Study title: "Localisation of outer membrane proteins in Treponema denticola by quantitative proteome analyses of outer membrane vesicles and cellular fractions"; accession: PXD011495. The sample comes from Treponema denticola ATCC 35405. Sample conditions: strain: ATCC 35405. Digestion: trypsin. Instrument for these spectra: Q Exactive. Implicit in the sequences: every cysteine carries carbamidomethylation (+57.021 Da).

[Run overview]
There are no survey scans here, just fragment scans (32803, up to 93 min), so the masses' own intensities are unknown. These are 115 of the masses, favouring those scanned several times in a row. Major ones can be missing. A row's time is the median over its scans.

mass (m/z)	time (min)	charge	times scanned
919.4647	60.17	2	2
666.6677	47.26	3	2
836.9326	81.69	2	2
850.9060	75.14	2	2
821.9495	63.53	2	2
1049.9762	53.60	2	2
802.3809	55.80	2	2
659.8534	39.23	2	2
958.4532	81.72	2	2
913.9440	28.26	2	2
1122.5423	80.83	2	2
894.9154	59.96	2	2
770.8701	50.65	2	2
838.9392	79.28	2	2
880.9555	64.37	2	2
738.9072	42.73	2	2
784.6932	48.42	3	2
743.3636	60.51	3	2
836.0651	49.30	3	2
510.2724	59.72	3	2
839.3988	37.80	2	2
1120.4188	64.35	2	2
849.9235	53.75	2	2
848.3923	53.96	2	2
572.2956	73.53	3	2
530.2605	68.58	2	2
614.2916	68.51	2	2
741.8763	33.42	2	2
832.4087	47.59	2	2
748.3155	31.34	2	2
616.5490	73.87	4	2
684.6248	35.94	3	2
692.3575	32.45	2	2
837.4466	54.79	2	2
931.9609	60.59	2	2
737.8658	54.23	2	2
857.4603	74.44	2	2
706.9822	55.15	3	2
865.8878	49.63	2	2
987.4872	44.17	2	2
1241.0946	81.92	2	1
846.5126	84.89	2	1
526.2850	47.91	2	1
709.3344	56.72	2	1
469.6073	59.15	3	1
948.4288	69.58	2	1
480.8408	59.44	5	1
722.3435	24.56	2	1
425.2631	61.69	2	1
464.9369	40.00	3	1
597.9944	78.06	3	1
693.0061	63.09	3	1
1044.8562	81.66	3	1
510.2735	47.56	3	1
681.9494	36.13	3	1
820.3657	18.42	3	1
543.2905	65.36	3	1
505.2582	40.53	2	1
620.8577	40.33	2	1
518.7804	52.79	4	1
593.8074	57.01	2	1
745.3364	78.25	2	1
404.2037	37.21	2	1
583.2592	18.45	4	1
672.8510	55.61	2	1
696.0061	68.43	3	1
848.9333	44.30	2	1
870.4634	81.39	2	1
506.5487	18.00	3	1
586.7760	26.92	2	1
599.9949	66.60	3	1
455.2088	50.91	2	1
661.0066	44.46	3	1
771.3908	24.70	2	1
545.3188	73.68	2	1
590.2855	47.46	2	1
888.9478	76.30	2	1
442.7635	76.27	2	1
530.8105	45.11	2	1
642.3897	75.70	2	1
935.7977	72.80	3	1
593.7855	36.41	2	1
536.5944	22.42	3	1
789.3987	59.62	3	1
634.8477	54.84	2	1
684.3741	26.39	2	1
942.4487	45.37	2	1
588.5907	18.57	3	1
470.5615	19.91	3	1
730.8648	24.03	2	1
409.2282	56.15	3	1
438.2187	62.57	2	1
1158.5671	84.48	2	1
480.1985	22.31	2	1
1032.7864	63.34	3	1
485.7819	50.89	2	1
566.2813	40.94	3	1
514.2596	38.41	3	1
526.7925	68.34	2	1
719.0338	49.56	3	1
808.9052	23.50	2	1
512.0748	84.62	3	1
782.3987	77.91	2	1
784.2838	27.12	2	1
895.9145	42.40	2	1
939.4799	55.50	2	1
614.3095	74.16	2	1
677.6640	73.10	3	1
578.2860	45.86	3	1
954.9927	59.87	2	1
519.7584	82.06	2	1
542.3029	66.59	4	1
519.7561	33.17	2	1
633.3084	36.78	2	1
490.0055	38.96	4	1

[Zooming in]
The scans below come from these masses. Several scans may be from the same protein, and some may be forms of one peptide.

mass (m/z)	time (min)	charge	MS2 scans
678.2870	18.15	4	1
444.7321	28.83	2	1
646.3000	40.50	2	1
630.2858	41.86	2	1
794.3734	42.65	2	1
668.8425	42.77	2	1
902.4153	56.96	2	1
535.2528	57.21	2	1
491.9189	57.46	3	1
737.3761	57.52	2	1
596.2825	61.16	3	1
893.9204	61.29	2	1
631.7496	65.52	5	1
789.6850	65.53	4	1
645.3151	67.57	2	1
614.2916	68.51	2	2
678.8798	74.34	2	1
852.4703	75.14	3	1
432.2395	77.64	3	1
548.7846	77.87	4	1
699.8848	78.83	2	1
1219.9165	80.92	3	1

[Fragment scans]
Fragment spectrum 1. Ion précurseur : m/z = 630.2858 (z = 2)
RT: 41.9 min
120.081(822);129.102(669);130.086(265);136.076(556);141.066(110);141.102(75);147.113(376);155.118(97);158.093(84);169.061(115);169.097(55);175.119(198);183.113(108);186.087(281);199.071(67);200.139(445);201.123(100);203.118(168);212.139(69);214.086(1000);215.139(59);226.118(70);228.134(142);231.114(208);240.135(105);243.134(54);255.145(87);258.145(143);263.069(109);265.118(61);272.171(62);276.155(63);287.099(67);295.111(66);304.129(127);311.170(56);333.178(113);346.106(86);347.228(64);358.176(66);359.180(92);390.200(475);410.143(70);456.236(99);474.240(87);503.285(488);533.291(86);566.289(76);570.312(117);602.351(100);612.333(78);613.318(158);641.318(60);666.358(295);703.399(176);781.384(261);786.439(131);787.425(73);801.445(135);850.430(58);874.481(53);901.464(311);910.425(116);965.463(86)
Fragment annotation: 147.113 is y1; 276.155 is y2; 333.178 is y3; 390.200 is y4; 503.285 is y5; 602.351 is y6; 703.399 is y7; 850.430 is y8; 965.463 is y9; 295.111 is b2; 410.143 is b3; 129.102 is y1-H2O; 130.086 is y1-NH3; 258.145 is y2-H2O; 786.439 is y8-CH4SO; 901.464 is y9-CH4SO; 231.114 is b2-CH4SO; 228.134 is LGG internal; 120.081 is imm F
Sequence: FM(ox)DM(ox)TVLGGEK
Posterior probability: 99%
Protein: Dicarboxylate transporter, periplasmic dicarboxylate-binding protein, putative (TDE_1020, Q73NY1)

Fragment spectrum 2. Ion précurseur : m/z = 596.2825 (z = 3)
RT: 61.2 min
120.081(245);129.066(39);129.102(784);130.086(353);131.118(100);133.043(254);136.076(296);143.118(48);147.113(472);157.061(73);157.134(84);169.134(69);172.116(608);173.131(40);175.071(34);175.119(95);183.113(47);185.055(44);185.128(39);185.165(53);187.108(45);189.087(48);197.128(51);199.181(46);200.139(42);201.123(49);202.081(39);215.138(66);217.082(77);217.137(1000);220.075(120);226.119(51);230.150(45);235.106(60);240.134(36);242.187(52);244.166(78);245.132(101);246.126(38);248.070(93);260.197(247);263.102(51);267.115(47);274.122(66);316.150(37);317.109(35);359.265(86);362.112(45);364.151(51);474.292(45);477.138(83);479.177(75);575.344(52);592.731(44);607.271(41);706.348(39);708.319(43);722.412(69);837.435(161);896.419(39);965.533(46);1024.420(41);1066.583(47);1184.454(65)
Fragment annotation: 147.113 is y1; 260.197 is y2; 359.265 is y3; 474.292 is y4; 575.344 is y5; 722.412 is y6; 837.435 is y7; 965.533 is y8; 1066.583 is y9; 245.132 is b2; 129.102 is y1-H2O; 130.086 is y1-NH3; 242.187 is y2-H2O; 217.137 is a2; 316.150 is TDV internal; 317.109 is SND internal; 362.112 is CSN internal; 364.151 is DFT internal; 477.138 is CSND internal; 479.177 is DFTD internal; 120.081 is imm F; 133.043 is imm C(cam)
Sequence: MLCSNDTKDFTDVLK
Posterior probability: 99%
Protein: Dicarboxylate transporter, periplasmic dicarboxylate-binding protein, putative (TDE_1020, Q73NY1)

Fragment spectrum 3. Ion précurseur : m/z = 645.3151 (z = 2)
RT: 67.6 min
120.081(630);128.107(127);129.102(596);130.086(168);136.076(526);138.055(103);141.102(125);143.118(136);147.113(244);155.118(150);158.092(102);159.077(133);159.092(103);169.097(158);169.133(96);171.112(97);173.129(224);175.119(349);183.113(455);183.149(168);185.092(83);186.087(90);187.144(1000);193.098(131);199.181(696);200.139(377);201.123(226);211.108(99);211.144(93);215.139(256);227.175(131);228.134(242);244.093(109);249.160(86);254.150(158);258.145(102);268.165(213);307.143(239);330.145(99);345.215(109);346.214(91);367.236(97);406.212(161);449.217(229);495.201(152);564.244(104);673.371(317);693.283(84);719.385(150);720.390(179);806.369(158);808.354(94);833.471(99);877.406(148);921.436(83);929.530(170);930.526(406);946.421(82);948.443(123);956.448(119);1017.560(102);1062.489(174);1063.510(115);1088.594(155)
Fragment annotation: 175.119 is y1; 449.217 is y3; 564.244 is y4; 693.283 is y5; 806.369 is y6; 877.406 is y7; 948.443 is y8; 1062.489 is y9; 228.134 is b2; 158.092 is y1-NH3; 211.108 is b2-NH3; 200.139 is a2
Sequence: NLNAALEDME(me)R
Posterior probability: 85%
Protein: Dicarboxylate transporter, periplasmic dicarboxylate-binding protein, putative (TDE_1020, Q73NY1)

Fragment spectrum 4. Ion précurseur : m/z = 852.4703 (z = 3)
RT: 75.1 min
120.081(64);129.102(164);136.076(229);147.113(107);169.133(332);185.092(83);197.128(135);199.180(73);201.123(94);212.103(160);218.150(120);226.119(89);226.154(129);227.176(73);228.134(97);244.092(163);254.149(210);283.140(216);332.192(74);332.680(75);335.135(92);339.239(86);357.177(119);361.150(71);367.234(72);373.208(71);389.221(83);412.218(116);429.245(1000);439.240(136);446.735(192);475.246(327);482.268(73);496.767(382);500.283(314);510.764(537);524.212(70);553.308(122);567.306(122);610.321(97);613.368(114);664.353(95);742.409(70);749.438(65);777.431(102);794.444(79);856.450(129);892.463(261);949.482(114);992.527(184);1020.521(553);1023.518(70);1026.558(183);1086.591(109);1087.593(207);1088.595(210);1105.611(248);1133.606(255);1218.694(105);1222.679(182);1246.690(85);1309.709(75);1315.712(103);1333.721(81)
Fragment annotation: 147.113 is y1; 218.150 is y2; 332.192 is y3; 429.245 is y4; 500.283 is y5; 613.368 is y6; 742.409 is y7; 856.450 is y8; 1026.558 is y10; 1222.679 is y12; 1309.709 is y13; 283.140 is b3; 439.240 is b4; 664.353 is b6; 332.680 is b6(2+); 777.431 is b7; 389.221 is b7(2+); 892.463 is b8; 446.735 is b8(2+); 949.482 is b9; 475.246 is b9(2+); 1020.521 is b10; 510.764 is b10(2+); 1133.606 is b11; 567.306 is b11(2+); 1246.690 is b12; 1333.721 is b13; 129.102 is y1-H2O; 201.123 is y2-NH3; 412.218 is y4-NH3; 1315.712 is b13-H2O; 749.438 is a7; 992.527 is a10; 1105.611 is a11; 1218.694 is a12; 169.133 is PV-CO internal; 185.092 is SP internal; 197.128 is PV internal; 199.180 is IL-CO internal; 212.103 is PN internal; 226.119 is PQ internal; 227.176 is IL internal; 228.134 is LN internal; 244.092 is NE internal; 254.149 is PVG internal; 357.177 is QID internal; 367.234 is PVGL internal; 610.321 is PVGLNE internal
Sequence: PGQRPQIDGAILSPVGLNELAPNAK
Posterior probability: 99%
Protein: Dicarboxylate transporter, periplasmic dicarboxylate-binding protein, putative (TDE_1020, Q73NY1)

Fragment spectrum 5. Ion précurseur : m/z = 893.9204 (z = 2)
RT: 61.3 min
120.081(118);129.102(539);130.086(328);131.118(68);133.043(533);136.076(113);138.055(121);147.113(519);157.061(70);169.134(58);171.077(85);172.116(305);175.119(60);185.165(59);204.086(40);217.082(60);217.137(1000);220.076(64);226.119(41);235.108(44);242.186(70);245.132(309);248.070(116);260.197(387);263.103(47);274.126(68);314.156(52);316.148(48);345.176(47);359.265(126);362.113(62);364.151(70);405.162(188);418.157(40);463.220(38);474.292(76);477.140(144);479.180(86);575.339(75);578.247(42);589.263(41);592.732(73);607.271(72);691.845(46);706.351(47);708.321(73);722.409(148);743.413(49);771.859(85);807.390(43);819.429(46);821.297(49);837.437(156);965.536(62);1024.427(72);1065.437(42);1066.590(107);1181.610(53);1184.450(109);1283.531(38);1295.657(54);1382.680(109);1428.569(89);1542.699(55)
The same neutral mass as scan 2, at another charge and at about the same time. Recurring here: scan 2's y1, y2, y3, y4, y5, y6, y7 and y8.
Fragment annotation: 147.113 is y1; 260.197 is y2; 359.265 is y3; 474.292 is y4; 575.339 is y5; 722.409 is y6; 837.437 is y7; 965.536 is y8; 1181.610 is y10; 1295.657 is y11; 1382.680 is y12; 691.845 is y12(2+); 1542.699 is y13; 771.859 is y13(2+); 245.132 is b2; 405.162 is b3; 1065.437 is b9; 1428.569 is b12; 129.102 is y1-H2O; 130.086 is y1-NH3; 242.186 is y2-H2O; 819.429 is y7-H2O; 217.137 is a2; 217.082 is DT internal; 220.076 is CS-CO internal; 235.108 is DF-CO internal; 248.070 is CS internal; 263.103 is DF internal; 316.148 is TDV internal; 345.176 is DTK internal; 362.113 is CSN internal; 364.151 is DFT internal; 418.157 is SNDT internal; 463.220 is FTDV internal; 477.140 is CSND internal; 479.180 is DFTD internal; 120.081 is imm F; 133.043 is imm C(cam)
Sequence: MLCSNDTKDFTDVLK
Posterior probability: 99%
Protein: Dicarboxylate transporter, periplasmic dicarboxylate-binding protein, putative (TDE_1020, Q73NY1)

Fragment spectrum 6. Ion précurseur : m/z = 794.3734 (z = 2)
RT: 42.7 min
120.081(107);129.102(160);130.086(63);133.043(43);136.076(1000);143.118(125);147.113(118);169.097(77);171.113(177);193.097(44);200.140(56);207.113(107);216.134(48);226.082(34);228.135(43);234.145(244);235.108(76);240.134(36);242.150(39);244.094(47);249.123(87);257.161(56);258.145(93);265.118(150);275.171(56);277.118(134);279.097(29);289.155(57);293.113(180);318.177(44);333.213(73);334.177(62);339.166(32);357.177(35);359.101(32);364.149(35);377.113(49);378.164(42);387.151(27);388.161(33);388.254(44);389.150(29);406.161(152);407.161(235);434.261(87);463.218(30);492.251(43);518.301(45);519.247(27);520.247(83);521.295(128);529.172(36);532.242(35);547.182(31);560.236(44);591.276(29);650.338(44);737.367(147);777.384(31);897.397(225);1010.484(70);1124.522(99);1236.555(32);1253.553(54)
Fragment annotation: 147.113 is y1; 234.145 is y2; 333.213 is y3; 434.261 is y4; 521.295 is y5; 650.338 is y6; 737.367 is y7; 897.397 is y8; 1010.484 is y9; 1124.522 is y10; 171.113 is b2; 334.177 is b3; 463.218 is b4; 129.102 is y1-H2O; 130.086 is y1-NH3; 216.134 is y2-H2O; 560.236 is b5-NH3; 143.118 is a2; 200.140 is NL-CO internal; 207.113 is AY-CO internal; 226.082 is EN-H2O internal; 228.135 is NL internal; 235.108 is AY internal; 244.094 is EN internal; 265.118 is YE-CO internal; 293.113 is YE internal; 339.166 is ENL-H2O internal; 357.177 is ENL internal; 359.101 is CSE-H2O internal; 364.149 is AYE internal; 377.113 is CSE internal; 133.043 is imm C(cam); 136.076 is imm Y
Sequence: VAYENLCSESTVSK as its M+1 isotope
Posterior probability: 99%
Protein: Ribonuclease 3 (rnc, Q73NX5)

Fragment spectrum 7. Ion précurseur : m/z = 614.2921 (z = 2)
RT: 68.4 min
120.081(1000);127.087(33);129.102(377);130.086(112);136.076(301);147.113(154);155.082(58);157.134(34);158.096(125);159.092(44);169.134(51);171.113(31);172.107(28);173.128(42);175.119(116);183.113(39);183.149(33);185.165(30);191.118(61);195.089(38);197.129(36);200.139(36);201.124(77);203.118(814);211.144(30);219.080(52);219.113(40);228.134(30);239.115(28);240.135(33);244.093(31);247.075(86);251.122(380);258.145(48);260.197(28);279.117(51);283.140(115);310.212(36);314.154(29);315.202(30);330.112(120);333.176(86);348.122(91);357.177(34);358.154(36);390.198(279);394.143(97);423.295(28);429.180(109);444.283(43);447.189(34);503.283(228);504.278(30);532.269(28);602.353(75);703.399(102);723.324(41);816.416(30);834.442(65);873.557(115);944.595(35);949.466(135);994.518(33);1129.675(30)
Relative to scan 1, the neutral mass is about 31.99 Da lighter. Shared peaks include that scan's y1, y3, y4, y5, y6 and y7.
Fragment annotation: 147.113 is y1; 333.176 is y3; 390.198 is y4; 503.283 is y5; 602.353 is y6; 703.399 is y7; 834.442 is y8; 949.466 is y9; 279.117 is b2; 394.143 is b3; 129.102 is y1-H2O; 130.086 is y1-NH3; 258.145 is y2-H2O; 251.122 is a2; 171.113 is LG internal; 173.128 is TV-CO internal; 183.113 is TV-H2O internal; 201.124 is TV internal; 219.080 is MD-CO internal; 228.134 is LGG internal; 244.093 is GGE internal; 247.075 is MD internal; 330.112 is DMT-H2O internal; 348.122 is DMT internal; 357.177 is LGGE internal; 447.189 is DMTV internal; 120.081 is imm F
Sequence: FMDMTVLGGEK
Posterior probability: 99%
Protein: Dicarboxylate transporter, periplasmic dicarboxylate-binding protein, putative (TDE_1020, Q73NY1)

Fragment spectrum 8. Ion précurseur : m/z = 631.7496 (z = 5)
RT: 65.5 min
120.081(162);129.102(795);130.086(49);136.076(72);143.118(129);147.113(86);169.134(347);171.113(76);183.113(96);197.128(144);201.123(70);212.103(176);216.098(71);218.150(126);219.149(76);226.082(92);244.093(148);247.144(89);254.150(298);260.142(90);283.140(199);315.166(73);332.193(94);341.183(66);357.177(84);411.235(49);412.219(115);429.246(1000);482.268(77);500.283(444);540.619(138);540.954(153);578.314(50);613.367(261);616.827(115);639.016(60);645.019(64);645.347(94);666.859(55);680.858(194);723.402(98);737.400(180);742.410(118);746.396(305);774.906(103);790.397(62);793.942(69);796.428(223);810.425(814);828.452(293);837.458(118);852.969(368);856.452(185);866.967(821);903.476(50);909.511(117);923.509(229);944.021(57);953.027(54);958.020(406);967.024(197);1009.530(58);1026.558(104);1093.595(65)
Relative to scan 4, the neutral mass is about 599.32 Da heavier. Recurring here: scan 4's y2, y3, y4, y5, y6, y7, y8 and y10. Moved by the same mass, divided by the ion's charge: scan 4's b8(2+) to 746.396 (b13(2+) here), b9(2+) to 774.906 (b14(2+) here), b10(2+) to 810.425 (b15(2+) here), b11(2+) to 866.967 (b16(2+) here).
Fragment annotation: 147.113 is y1; 218.150 is y2; 332.193 is y3; 429.246 is y4; 500.283 is y5; 613.367 is y6; 742.410 is y7; 856.452 is y8; 1026.558 is y10; 260.142 is b2; 746.396 is b13(2+); 774.906 is b14(2+); 810.425 is b15(2+); 540.619 is b15(3+); 866.967 is b16(2+); 578.314 is b16(3+); 923.509 is b17(2+); 967.024 is b18(2+); 645.019 is b18(3+); 1093.595 is b21(2+); 129.102 is y1-H2O; 130.086 is y1-NH3; 201.123 is y2-NH3; 315.166 is y3-NH3; 411.235 is y4-H2O; 412.219 is y4-NH3; 1009.530 is y10-NH3; 958.020 is b18-H2O(2+); 143.118 is GL-CO internal; 169.134 is PV-CO internal; 171.113 is GL internal; 197.128 is PV internal; 212.103 is PN internal; 216.098 is NE-CO internal; 226.082 is NE-H2O internal; 244.093 is NE internal; 254.150 is PVG internal; 283.140 is PGQ internal; 341.183 is SPVG internal; 357.177 is QID internal; 540.954 is b15(3+) iso1
Sequence: MKPSRPGQRPQIDGAILSPVGLNELAPNAK
Posterior probability: 99%
Protein: Dicarboxylate transporter, periplasmic dicarboxylate-binding protein, putative (TDE_1020, Q73NY1)

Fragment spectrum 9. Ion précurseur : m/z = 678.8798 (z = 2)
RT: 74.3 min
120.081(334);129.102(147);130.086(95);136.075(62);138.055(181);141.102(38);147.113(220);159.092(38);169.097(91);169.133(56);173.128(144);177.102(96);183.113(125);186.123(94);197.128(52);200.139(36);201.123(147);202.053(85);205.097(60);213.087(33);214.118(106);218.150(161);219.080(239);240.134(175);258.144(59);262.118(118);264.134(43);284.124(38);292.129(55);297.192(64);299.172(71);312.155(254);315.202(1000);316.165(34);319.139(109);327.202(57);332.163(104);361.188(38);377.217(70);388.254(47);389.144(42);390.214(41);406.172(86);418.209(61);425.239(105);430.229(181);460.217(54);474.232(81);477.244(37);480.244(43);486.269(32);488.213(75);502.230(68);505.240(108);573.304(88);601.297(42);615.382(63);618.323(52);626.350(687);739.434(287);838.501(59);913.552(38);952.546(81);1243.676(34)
Fragment annotation: 147.113 is y1; 218.150 is y2; 315.202 is y3; 430.229 is y4; 626.350 is y6; 739.434 is y7; 838.501 is y8; 952.546 is y9; 1243.676 is y12; 201.123 is b2; 258.144 is b3; 618.323 is b6; 129.102 is y1-H2O; 130.086 is y1-NH3; 200.139 is y2-H2O; 297.192 is y3-H2O; 183.113 is b2-H2O; 240.134 is b3-H2O; 502.230 is b5-NH3; 601.297 is b6-NH3; 173.128 is a2; 141.102 is PA-CO internal; 169.097 is PA internal; 169.133 is PV-CO internal; 177.102 is GF-CO internal; 186.123 is NV-CO internal; 197.128 is PV internal; 205.097 is GF internal; 213.087 is DP internal; 214.118 is NV internal; 262.118 is FN internal; 284.124 is DPA internal; 292.129 is SGF internal; 312.155 is PVD internal; 319.139 is GFN internal; 327.202 is NVL internal; 361.188 is FNV internal; 406.172 is SGFN internal; 418.209 is GFNV internal; 425.239 is LPVD internal; 480.244 is PVDPA internal; 120.081 is imm F
Sequence: ISGFNVLPVDPAK
Posterior probability: 99%
Protein: Dicarboxylate transporter, periplasmic dicarboxylate-binding protein, putative (TDE_1020, Q73NY1)

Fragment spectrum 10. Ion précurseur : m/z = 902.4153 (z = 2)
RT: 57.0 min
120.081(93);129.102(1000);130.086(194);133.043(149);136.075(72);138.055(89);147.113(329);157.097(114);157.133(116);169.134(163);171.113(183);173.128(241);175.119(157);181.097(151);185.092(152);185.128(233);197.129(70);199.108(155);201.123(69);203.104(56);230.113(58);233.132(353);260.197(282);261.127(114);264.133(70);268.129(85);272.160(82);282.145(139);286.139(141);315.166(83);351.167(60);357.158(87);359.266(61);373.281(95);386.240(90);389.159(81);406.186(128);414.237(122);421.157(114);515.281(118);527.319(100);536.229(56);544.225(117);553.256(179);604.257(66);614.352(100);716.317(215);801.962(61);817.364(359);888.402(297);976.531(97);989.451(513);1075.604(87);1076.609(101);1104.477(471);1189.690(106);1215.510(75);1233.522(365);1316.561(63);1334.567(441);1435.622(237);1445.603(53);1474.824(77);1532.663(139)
Fragment annotation: 147.113 is y1; 260.197 is y2; 359.266 is y3; 261.127 is b2; 421.157 is b3; 129.102 is y1-H2O; 130.086 is y1-NH3; 197.129 is b2-CH4SO; 357.158 is b3-CH4SO; 233.132 is a2; 120.081 is imm F; 133.043 is imm C(cam)
Sequence: M(ox)LCSNDTKDFTDVLK as its M+1 isotope
Posterior probability: 30%
Close rivals: M(ox)LCSN(deam)DTKDFTDVLK (10%)
Protein: Dicarboxylate transporter, periplasmic dicarboxylate-binding protein, putative (TDE_1020, Q73NY1), if the peptide is right

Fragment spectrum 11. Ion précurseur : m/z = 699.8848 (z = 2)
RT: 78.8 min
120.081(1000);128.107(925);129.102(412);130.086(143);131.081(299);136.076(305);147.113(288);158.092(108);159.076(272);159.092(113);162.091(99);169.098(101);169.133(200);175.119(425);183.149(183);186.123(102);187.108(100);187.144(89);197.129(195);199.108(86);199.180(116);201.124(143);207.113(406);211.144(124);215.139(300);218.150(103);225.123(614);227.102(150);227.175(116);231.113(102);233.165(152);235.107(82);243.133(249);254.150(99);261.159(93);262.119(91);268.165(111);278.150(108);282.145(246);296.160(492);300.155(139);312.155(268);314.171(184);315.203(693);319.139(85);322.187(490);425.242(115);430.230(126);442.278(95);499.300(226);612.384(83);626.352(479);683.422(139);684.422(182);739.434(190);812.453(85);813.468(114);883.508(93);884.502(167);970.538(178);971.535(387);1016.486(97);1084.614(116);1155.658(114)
Compared with scan 9, the neutral mass is about 42.01 Da heavier. The peaks in common include that scan's y1, y2, y3, y4, y6 and y7. Moved by the same mass: that scan's b2 to 243.133, b3 to 300.155.
Fragment annotation: 147.113 is y1; 218.150 is y2; 315.203 is y3; 430.230 is y4; 626.352 is y6; 739.434 is y7; 243.133 is b2; 300.155 is b3; 129.102 is y1-H2O; 130.086 is y1-NH3; 201.124 is y2-NH3; 225.123 is b2-H2O; 282.145 is b3-H2O; 128.107 is a1; 215.139 is a2; 312.155 is PVD internal; 319.139 is GFN internal; 425.242 is LPVD internal; 120.081 is imm F
Sequence: (ac)-ISGFNVLPVDPAK
Posterior probability: 90%
Protein: Dicarboxylate transporter, periplasmic dicarboxylate-binding protein, putative (TDE_1020, Q73NY1)

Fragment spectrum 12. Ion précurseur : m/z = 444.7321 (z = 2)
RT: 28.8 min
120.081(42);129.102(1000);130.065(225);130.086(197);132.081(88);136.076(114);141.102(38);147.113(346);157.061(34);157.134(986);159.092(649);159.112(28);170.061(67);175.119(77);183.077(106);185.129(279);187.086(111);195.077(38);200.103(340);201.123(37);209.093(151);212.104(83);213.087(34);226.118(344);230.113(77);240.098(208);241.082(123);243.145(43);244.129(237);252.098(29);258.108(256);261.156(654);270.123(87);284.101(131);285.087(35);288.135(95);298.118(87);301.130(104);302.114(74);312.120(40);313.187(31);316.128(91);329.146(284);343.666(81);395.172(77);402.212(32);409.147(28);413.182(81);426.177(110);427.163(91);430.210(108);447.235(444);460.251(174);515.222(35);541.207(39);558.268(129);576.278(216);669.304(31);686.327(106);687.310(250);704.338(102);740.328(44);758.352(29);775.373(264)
Fragment annotation: 147.113 is y1; 261.156 is y2; 447.235 is y3; 576.278 is y4; 704.338 is y5; 775.373 is y6; 185.129 is b2; 313.187 is b3; 129.102 is y1-H2O; 130.086 is y1-NH3; 243.145 is y2-H2O; 244.129 is y2-NH3; 430.210 is y3-NH3; 558.268 is y4-H2O; 686.327 is y5-H2O; 687.310 is y5-NH3; 343.666 is y5-H2O(2+); 758.352 is y6-NH3; 157.134 is a2; 200.103 is AQ internal; 230.113 is QE-CO internal; 240.098 is QE-H2O internal; 258.108 is QE internal; 288.135 is EW-CO internal; 298.118 is EW-H2O internal; 301.130 is WN internal; 316.128 is EW internal; 329.146 is AQE internal; 515.222 is AQEW internal; 159.092 is imm W
Sequence: LAQEWNK
Posterior probability: 99%
Protein: Dicarboxylate transporter, periplasmic dicarboxylate-binding protein, putative (TDE_1020, Q73NY1)

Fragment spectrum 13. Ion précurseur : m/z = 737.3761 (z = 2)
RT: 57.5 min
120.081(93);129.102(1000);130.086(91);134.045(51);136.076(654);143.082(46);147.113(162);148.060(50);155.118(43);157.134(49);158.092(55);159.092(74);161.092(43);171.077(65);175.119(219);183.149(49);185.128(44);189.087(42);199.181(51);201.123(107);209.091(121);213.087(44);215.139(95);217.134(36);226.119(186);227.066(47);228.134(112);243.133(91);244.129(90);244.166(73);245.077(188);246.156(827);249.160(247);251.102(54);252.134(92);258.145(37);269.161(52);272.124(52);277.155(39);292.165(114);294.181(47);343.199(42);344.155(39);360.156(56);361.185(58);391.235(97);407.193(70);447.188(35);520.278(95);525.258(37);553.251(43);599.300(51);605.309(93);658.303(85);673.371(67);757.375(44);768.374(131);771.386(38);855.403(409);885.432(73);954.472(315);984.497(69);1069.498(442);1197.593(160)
Fragment annotation: 175.119 is y1; 246.156 is y2; 361.185 is y3; 605.309 is y5; 768.374 is y6; 855.403 is y7; 954.472 is y8; 1069.498 is y9; 1197.593 is y10; 599.300 is y10(2+); 277.155 is b2; 520.278 is b4; 158.092 is y1-NH3; 344.155 is y3-NH3; 249.160 is a2; 244.129 is KD internal; 251.102 is SY internal; 292.165 is YK internal; 343.199 is KDV internal; 360.156 is MLD internal; 407.193 is YKD internal; 136.076 is imm Y
Sequence: LYKDVSYMLDAR
Posterior probability: 99%
Protein: Dicarboxylate transporter, periplasmic dicarboxylate-binding protein, putative (TDE_1020, Q73NY1)

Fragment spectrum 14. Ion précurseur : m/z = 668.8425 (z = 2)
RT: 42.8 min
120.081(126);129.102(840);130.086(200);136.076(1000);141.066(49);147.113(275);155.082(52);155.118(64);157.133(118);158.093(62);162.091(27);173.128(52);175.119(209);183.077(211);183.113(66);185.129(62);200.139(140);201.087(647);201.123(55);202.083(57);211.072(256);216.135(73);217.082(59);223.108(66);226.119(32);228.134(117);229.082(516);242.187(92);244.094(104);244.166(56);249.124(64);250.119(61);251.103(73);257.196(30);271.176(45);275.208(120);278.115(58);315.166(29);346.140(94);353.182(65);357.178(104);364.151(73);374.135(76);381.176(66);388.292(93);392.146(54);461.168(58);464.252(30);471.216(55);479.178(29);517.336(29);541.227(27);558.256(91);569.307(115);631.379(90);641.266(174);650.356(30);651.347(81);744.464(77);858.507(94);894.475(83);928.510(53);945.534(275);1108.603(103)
Fragment annotation: 147.113 is y1; 275.208 is y2; 388.292 is y3; 517.336 is y4; 631.379 is y5; 744.464 is y6; 858.507 is y7; 945.534 is y8; 1108.603 is y9; 229.082 is b2; 392.146 is b3; 479.178 is b4; 129.102 is y1-H2O; 130.086 is y1-NH3; 257.196 is y2-H2O; 928.510 is y8-NH3; 211.072 is b2-H2O; 374.135 is b3-H2O; 461.168 is b4-H2O; 201.087 is a2; 364.151 is a3; 200.139 is NL-CO internal; 202.083 is SN internal; 223.108 is SY-CO internal; 228.134 is NL internal; 242.187 is LK internal; 244.094 is NE internal; 251.103 is SY internal; 315.166 is SNL internal; 357.178 is LNE internal; 136.076 is imm Y
Sequence: (+26)-DSYSNLNELKK
Posterior probability: 80%
Protein: Dicarboxylate transporter, periplasmic dicarboxylate-binding protein, putative (TDE_1020, Q73NY1), if the peptide is right

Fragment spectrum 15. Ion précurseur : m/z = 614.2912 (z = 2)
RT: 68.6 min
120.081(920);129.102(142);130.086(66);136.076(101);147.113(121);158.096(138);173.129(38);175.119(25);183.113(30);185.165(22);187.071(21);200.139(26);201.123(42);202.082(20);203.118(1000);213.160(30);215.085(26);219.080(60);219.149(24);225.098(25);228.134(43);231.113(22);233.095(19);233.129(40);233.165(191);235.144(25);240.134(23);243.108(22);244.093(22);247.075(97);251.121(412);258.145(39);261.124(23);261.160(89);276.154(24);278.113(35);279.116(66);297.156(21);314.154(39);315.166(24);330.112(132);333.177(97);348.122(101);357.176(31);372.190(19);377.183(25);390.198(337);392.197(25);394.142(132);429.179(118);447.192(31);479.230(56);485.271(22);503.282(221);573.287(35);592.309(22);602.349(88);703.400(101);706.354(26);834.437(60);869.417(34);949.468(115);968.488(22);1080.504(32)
The same precursor as scan 7 and at about the same time. Recurring here: that scan's y1, y3, y4, y5, y6, y7, y8 and y9.
Fragment annotation: 147.113 is y1; 276.154 is y2; 333.177 is y3; 390.198 is y4; 503.282 is y5; 602.349 is y6; 703.400 is y7; 834.437 is y8; 949.468 is y9; 1080.504 is y10; 279.116 is b2; 394.142 is b3; 129.102 is y1-H2O; 130.086 is y1-NH3; 258.145 is y2-H2O; 315.166 is y3-H2O; 372.190 is y4-H2O; 485.271 is y5-H2O; 251.121 is a2; 173.129 is TV-CO internal; 183.113 is TV-H2O internal; 185.165 is VL-CO internal; 187.071 is GE internal; 201.123 is TV internal; 213.160 is VL internal; 215.085 is MT-H2O internal; 219.080 is MD-CO internal; 228.134 is LGG internal; 233.095 is MT internal; 244.093 is GGE internal; 247.075 is MD internal; 330.112 is DMT-H2O internal; 348.122 is DMT internal; 357.176 is LGGE internal; 447.192 is DMTV internal; 120.081 is imm F
Sequence: FMDMTVLGGEK
Posterior probability: 99%
Protein: Dicarboxylate transporter, periplasmic dicarboxylate-binding protein, putative (TDE_1020, Q73NY1)

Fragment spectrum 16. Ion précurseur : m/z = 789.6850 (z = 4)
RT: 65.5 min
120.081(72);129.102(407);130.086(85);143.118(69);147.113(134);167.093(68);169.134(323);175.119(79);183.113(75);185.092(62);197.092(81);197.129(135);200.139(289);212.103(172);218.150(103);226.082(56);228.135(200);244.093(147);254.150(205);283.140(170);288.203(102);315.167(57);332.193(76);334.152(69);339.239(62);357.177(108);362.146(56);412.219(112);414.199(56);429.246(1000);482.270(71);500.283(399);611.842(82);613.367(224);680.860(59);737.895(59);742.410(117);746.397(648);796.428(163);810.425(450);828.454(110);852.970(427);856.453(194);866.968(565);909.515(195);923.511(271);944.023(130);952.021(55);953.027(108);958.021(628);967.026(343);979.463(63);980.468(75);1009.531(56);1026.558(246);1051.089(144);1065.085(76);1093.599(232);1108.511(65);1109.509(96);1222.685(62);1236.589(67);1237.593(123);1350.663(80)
Fragment annotation: 147.113 is y1; 218.150 is y2; 332.193 is y3; 429.246 is y4; 500.283 is y5; 613.367 is y6; 742.410 is y7; 856.453 is y8; 1026.558 is y10; 1222.685 is y12; 611.842 is y12(2+); 746.397 is b13(2+); 810.425 is b15(2+); 866.968 is b16(2+); 923.511 is b17(2+); 967.026 is b18(2+); 1065.085 is b20(2+); 1093.599 is b21(2+); 129.102 is y1-H2O; 130.086 is y1-NH3; 200.139 is y2-H2O; 315.167 is y3-NH3; 412.219 is y4-NH3; 1009.531 is y10-NH3; 958.021 is b18-H2O(2+); 169.134 is PV-CO internal; 185.092 is PS internal; 197.129 is PV internal; 212.103 is PN internal; 226.082 is NE-H2O internal; 228.135 is LN internal; 244.093 is NE internal; 254.150 is PVG internal; 283.140 is PGQ internal; 357.177 is QID internal; 414.199 is QIDG internal
Sequence: MKPSRPGQRPQIDGAILSPVGLNELAPNAK as its M+1 isotope
Posterior probability: 99%
Protein: Dicarboxylate transporter, periplasmic dicarboxylate-binding protein, putative (TDE_1020, Q73NY1)

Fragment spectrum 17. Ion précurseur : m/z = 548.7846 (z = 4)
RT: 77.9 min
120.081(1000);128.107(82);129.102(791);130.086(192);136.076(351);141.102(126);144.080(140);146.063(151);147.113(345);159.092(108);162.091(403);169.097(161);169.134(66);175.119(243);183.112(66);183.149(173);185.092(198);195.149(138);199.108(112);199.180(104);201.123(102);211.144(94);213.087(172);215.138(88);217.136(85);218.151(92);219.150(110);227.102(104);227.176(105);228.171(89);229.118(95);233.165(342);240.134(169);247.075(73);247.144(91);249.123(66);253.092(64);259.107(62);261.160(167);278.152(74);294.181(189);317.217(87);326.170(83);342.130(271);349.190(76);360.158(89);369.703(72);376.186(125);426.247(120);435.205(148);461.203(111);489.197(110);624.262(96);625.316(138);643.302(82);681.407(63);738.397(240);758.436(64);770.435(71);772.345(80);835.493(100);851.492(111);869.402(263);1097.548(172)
Fragment annotation: 147.113 is y1; 218.151 is y2; 643.302 is y5; 772.345 is y6; 869.402 is y7; 435.205 is y7(2+); 199.108 is b3(2+); 625.316 is b5; 738.397 is b6; 369.703 is b6(2+); 851.492 is b7; 426.247 is b7(2+); 1097.548 is b9; 129.102 is y1-H2O; 130.086 is y1-NH3; 201.123 is y2-NH3; 342.130 is PED internal; 360.158 is LMD internal; 489.197 is PEDF internal; 120.081 is imm F; 136.076 is imm Y
Sequence: KMHDIILMDIIPEDFYAK
Posterior probability: 99%
Protein: Acetyltransferase, GNAT family (TDE_2161, Q73KQ6)

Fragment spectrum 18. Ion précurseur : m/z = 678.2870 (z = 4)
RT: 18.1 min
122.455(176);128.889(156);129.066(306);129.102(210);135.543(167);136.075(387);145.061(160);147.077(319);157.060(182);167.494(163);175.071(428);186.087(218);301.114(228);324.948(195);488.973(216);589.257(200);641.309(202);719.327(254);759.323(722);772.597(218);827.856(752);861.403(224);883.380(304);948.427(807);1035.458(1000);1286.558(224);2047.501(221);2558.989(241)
Fragment annotation: 641.309 is y6; 861.403 is y8; 948.427 is y9; 1035.458 is y10; 759.323 is y16(2+); 827.856 is y17(2+); 175.071 is b2; 883.380 is y18-NH3(2+); 157.060 is b2-H2O; 301.114 is b4-H2O; 147.077 is a2; 145.061 is SG internal; 186.087 is GQ internal; 136.075 is imm Y
Sequence: SSSGQSSGYSQHGSGSGHSSGYGQHGSR
Posterior probability: 90%
Protein: Hornerin (HRNR, Q86YZ3, Homo sapiens), a common contaminant

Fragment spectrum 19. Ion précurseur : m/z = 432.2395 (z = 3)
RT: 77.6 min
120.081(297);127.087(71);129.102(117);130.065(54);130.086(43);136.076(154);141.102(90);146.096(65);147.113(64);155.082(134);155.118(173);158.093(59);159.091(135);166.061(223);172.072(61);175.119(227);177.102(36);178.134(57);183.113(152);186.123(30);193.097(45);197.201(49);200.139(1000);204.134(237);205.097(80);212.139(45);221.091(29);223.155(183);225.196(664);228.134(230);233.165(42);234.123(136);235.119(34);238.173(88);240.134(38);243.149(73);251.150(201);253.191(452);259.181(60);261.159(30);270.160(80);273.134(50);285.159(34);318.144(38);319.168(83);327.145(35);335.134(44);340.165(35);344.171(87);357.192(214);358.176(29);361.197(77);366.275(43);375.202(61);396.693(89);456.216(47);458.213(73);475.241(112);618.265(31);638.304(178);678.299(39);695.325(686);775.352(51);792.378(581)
Fragment annotation: no ion series assigned
Sequence: unknown

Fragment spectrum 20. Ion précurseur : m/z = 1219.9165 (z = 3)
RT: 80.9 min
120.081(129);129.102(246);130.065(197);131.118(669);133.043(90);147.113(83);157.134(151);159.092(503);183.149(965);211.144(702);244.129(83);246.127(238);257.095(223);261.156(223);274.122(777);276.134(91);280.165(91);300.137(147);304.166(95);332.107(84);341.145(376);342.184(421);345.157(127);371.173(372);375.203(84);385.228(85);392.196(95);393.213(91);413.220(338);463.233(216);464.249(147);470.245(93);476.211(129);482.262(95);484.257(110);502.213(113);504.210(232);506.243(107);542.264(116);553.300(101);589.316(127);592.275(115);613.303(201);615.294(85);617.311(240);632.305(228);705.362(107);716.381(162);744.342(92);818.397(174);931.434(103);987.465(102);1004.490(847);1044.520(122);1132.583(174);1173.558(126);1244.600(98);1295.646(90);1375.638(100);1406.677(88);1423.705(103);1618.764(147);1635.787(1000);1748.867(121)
Fragment annotation: 147.113 is y1; 261.156 is y2; 392.196 is y3; 463.233 is y4; 592.275 is y5; 705.362 is y6; 1004.490 is y9; 1132.583 is y10; 1295.646 is y11; 1423.705 is y12; 1635.787 is y14; 818.397 is y14(2+); 1748.867 is y15; 274.122 is b2; 371.173 is b3; 484.257 is b4; 615.294 is b5; 129.102 is y1-H2O; 244.129 is y2-NH3; 987.465 is y9-NH3; 1406.677 is y12-NH3; 1618.764 is y14-NH3; 246.127 is a2; 183.149 is PI-CO internal; 211.144 is PI internal; 276.134 is AGF internal; 300.137 is PAM internal; 304.166 is GFV internal; 332.107 is SDE internal; 341.145 is PDQ internal; 342.184 is PIM internal; 345.157 is SWA internal; 375.203 is AGFV internal; 413.220 is PIMA internal; 470.245 is PIMAG internal; 502.213 is CPIM internal; 504.210 is PDQY internal; 542.264 is PAMLE internal; 613.303 is PAMLEA internal; 617.311 is PIMAGF internal; 632.305 is PDQYK internal; 120.081 is imm F; 133.043 is imm C(cam); 159.092 is imm W
Sequence: LCPIMAGFVMSDESWALIPDQYKPAMLEAMNK as its M+1 isotope
Posterior probability: 99%
Protein: Dicarboxylate transporter, periplasmic dicarboxylate-binding protein, putative (TDE_1020, Q73NY1)

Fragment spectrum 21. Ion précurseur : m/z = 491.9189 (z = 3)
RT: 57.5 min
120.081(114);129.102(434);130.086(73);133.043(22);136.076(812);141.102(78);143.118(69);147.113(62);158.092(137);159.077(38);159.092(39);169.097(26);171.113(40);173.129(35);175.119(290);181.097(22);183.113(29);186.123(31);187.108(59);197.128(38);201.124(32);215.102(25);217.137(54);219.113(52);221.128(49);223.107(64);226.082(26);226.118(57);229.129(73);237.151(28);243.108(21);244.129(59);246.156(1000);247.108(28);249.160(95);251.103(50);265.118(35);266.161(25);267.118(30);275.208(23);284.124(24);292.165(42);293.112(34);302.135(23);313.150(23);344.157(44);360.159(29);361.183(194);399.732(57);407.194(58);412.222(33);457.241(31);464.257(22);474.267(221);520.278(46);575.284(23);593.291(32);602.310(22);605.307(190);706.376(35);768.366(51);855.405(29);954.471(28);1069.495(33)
Same neutral mass as scan 13, in a different charge state and at about the same time. Shared peaks include scan 13's y1, y2, y3, y5, y6, y7, y8 and y9.
Fragment annotation: 175.119 is y1; 246.156 is y2; 361.183 is y3; 181.097 is y3(2+); 474.267 is y4; 605.307 is y5; 768.366 is y6; 855.405 is y7; 954.471 is y8; 1069.495 is y9; 520.278 is b4; 706.376 is b6; 158.092 is y1-NH3; 229.129 is y2-NH3; 344.157 is y3-NH3; 457.241 is y4-NH3; 249.160 is a2; 169.097 is VS-H2O internal; 187.108 is VS internal; 215.102 is DV internal; 223.107 is SY-CO internal; 244.129 is KD internal; 251.103 is SY internal; 284.124 is DVS-H2O internal; 292.165 is YK internal; 302.135 is DVS internal; 360.159 is MLD internal; 407.194 is YKD internal; 136.076 is imm Y
Sequence: LYKDVSYMLDAR
Posterior probability: 99%
Protein: Dicarboxylate transporter, periplasmic dicarboxylate-binding protein, putative (TDE_1020, Q73NY1)

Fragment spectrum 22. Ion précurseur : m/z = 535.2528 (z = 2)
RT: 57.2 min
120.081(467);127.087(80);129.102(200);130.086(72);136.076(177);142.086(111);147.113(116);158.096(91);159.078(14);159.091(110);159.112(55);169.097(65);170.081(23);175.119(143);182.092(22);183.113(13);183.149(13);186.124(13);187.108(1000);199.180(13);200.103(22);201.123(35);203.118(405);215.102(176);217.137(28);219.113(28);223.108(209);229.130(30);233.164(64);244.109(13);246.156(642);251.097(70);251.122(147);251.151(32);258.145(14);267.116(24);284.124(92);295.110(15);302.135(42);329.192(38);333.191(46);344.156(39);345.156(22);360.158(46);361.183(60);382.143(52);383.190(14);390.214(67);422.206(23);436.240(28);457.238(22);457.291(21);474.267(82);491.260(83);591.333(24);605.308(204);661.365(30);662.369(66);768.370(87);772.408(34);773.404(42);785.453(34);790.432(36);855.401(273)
Compared with scan 21, this peptide measures about 404.24 Da lighter. The peaks in common include scan 21's y1, y2, y3, y4, y5, y6 and y7. Shifted by that mass: that scan's b6 to 302.135 (b3 here).
Fragment annotation: 175.119 is y1; 246.156 is y2; 361.183 is y3; 474.267 is y4; 605.308 is y5; 768.370 is y6; 855.401 is y7; 215.102 is b2; 302.135 is b3; 229.130 is y2-NH3; 344.156 is y3-NH3; 457.238 is y4-NH3; 284.124 is b3-H2O; 187.108 is a2; 267.116 is YM-CO internal; 295.110 is YM internal; 360.158 is MLD internal; 382.143 is SYM internal; 136.076 is imm Y
Sequence: DVSYMLDAR
Posterior probability: 99%
Protein: Dicarboxylate transporter, periplasmic dicarboxylate-binding protein, putative (TDE_1020, Q73NY1)

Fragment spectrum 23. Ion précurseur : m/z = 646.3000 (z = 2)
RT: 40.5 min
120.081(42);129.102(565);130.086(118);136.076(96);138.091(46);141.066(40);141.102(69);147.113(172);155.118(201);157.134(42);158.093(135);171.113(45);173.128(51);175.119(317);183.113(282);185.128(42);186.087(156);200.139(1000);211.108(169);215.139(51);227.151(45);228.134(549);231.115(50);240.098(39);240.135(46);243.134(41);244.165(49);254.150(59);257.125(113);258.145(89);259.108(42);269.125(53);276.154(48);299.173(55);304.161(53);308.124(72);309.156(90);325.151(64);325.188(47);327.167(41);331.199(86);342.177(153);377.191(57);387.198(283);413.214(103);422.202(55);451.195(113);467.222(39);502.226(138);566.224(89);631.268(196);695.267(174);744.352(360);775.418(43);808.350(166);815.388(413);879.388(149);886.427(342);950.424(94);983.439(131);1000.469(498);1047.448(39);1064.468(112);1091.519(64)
Compared with scan 3, the neutral mass is about 1.97 Da heavier. The peaks in common include scan 3's b2 and y1. Moved by the same mass: that scan's y3 to 451.195, y4 to 566.224, y5 to 695.267, y6 to 808.350, y7 to 879.388.
Fragment annotation: 175.119 is y1; 304.161 is y2; 451.195 is y3; 566.224 is y4; 695.267 is y5; 808.350 is y6; 879.388 is y7; 950.424 is y8; 1064.468 is y9; 228.134 is b2; 342.177 is b3; 413.214 is b4; 158.093 is y1-NH3; 387.198 is y3-CH4SO; 502.226 is y4-CH4SO; 631.268 is y5-CH4SO; 744.352 is y6-CH4SO; 815.388 is y7-CH4SO; 886.427 is y8-CH4SO; 1000.469 is y9-CH4SO; 1047.448 is y9-NH3; 211.108 is b2-NH3; 325.151 is b3-NH3; 467.222 is b5-NH3; 200.139 is a2; 257.125 is NAA internal; 299.173 is LNA internal
Sequence: NLNAALEDM(ox)ER
Posterior probability: 99%
Protein: Dicarboxylate transporter, periplasmic dicarboxylate-binding protein, putative (TDE_1020, Q73NY1)

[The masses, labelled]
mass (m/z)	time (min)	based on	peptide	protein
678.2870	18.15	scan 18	SSSGQSSGYSQHGSGSGHSSGYGQHGSR	HRNR of Homo sapiens, a contaminant
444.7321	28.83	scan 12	LAQEWNK	Dicarboxylate transporter, periplasmic dicarboxylate-binding protein, putative (Q73NY1)
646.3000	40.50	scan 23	NLNAALEDM(ox)ER	Dicarboxylate transporter, periplasmic dicarboxylate-binding protein, putative (Q73NY1)
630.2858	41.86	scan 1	FM(ox)DM(ox)TVLGGEK	Dicarboxylate transporter, periplasmic dicarboxylate-binding protein, putative (Q73NY1)
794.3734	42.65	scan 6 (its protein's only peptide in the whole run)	VAYENLCSESTVSK as its M+1 isotope	rnc (rests on one peptide)
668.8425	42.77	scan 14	(+26)-DSYSNLNELKK (uncertain)	Dicarboxylate transporter, periplasmic dicarboxylate-binding protein, putative (Q73NY1), if the peptide is right
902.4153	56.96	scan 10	M(ox)LCSNDTKDFTDVLK as its M+1 isotope (only a guess)	Dicarboxylate transporter, periplasmic dicarboxylate-binding protein, putative (Q73NY1), if the peptide is right
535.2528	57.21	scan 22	DVSYMLDAR	Dicarboxylate transporter, periplasmic dicarboxylate-binding protein, putative (Q73NY1)
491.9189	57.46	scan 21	LYKDVSYMLDAR	Dicarboxylate transporter, periplasmic dicarboxylate-binding protein, putative (Q73NY1)
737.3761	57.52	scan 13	LYKDVSYMLDAR	Dicarboxylate transporter, periplasmic dicarboxylate-binding protein, putative (Q73NY1)
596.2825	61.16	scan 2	MLCSNDTKDFTDVLK	Dicarboxylate transporter, periplasmic dicarboxylate-binding protein, putative (Q73NY1)
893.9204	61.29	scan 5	MLCSNDTKDFTDVLK	Dicarboxylate transporter, periplasmic dicarboxylate-binding protein, putative (Q73NY1)
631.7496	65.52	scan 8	MKPSRPGQRPQIDGAILSPVGLNELAPNAK	Dicarboxylate transporter, periplasmic dicarboxylate-binding protein, putative (Q73NY1)
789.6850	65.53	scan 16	MKPSRPGQRPQIDGAILSPVGLNELAPNAK as its M+1 isotope	Dicarboxylate transporter, periplasmic dicarboxylate-binding protein, putative (Q73NY1)
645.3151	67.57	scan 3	NLNAALEDME(me)R	Dicarboxylate transporter, periplasmic dicarboxylate-binding protein, putative (Q73NY1)
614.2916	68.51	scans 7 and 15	FMDMTVLGGEK	Dicarboxylate transporter, periplasmic dicarboxylate-binding protein, putative (Q73NY1)
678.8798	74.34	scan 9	ISGFNVLPVDPAK	Dicarboxylate transporter, periplasmic dicarboxylate-binding protein, putative (Q73NY1)
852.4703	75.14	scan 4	PGQRPQIDGAILSPVGLNELAPNAK	Dicarboxylate transporter, periplasmic dicarboxylate-binding protein, putative (Q73NY1)
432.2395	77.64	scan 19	not assigned	-
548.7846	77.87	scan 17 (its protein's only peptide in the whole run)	KMHDIILMDIIPEDFYAK	Acetyltransferase, GNAT family (Q73KQ6) (rests on one peptide)
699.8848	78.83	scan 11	(ac)-ISGFNVLPVDPAK	Dicarboxylate transporter, periplasmic dicarboxylate-binding protein, putative (Q73NY1)
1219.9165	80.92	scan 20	LCPIMAGFVMSDESWALIPDQYKPAMLEAMNK as its M+1 isotope	Dicarboxylate transporter, periplasmic dicarboxylate-binding protein, putative (Q73NY1)

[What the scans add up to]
- Scans 1, 2, 3, 4, 5, 7, 8, 9, 11, 12, 13, 15, 16, 20, 21, 22 and 23: 10 peptides of Dicarboxylate transporter, periplasmic dicarboxylate-binding protein, putative (TDE_1020, Q73NY1). These scans cover residues 45-51, 61-71, 77-106, 172-199, 225-268 and 272-282 of its 342 residues. Scans 10 and 14 may belong here too.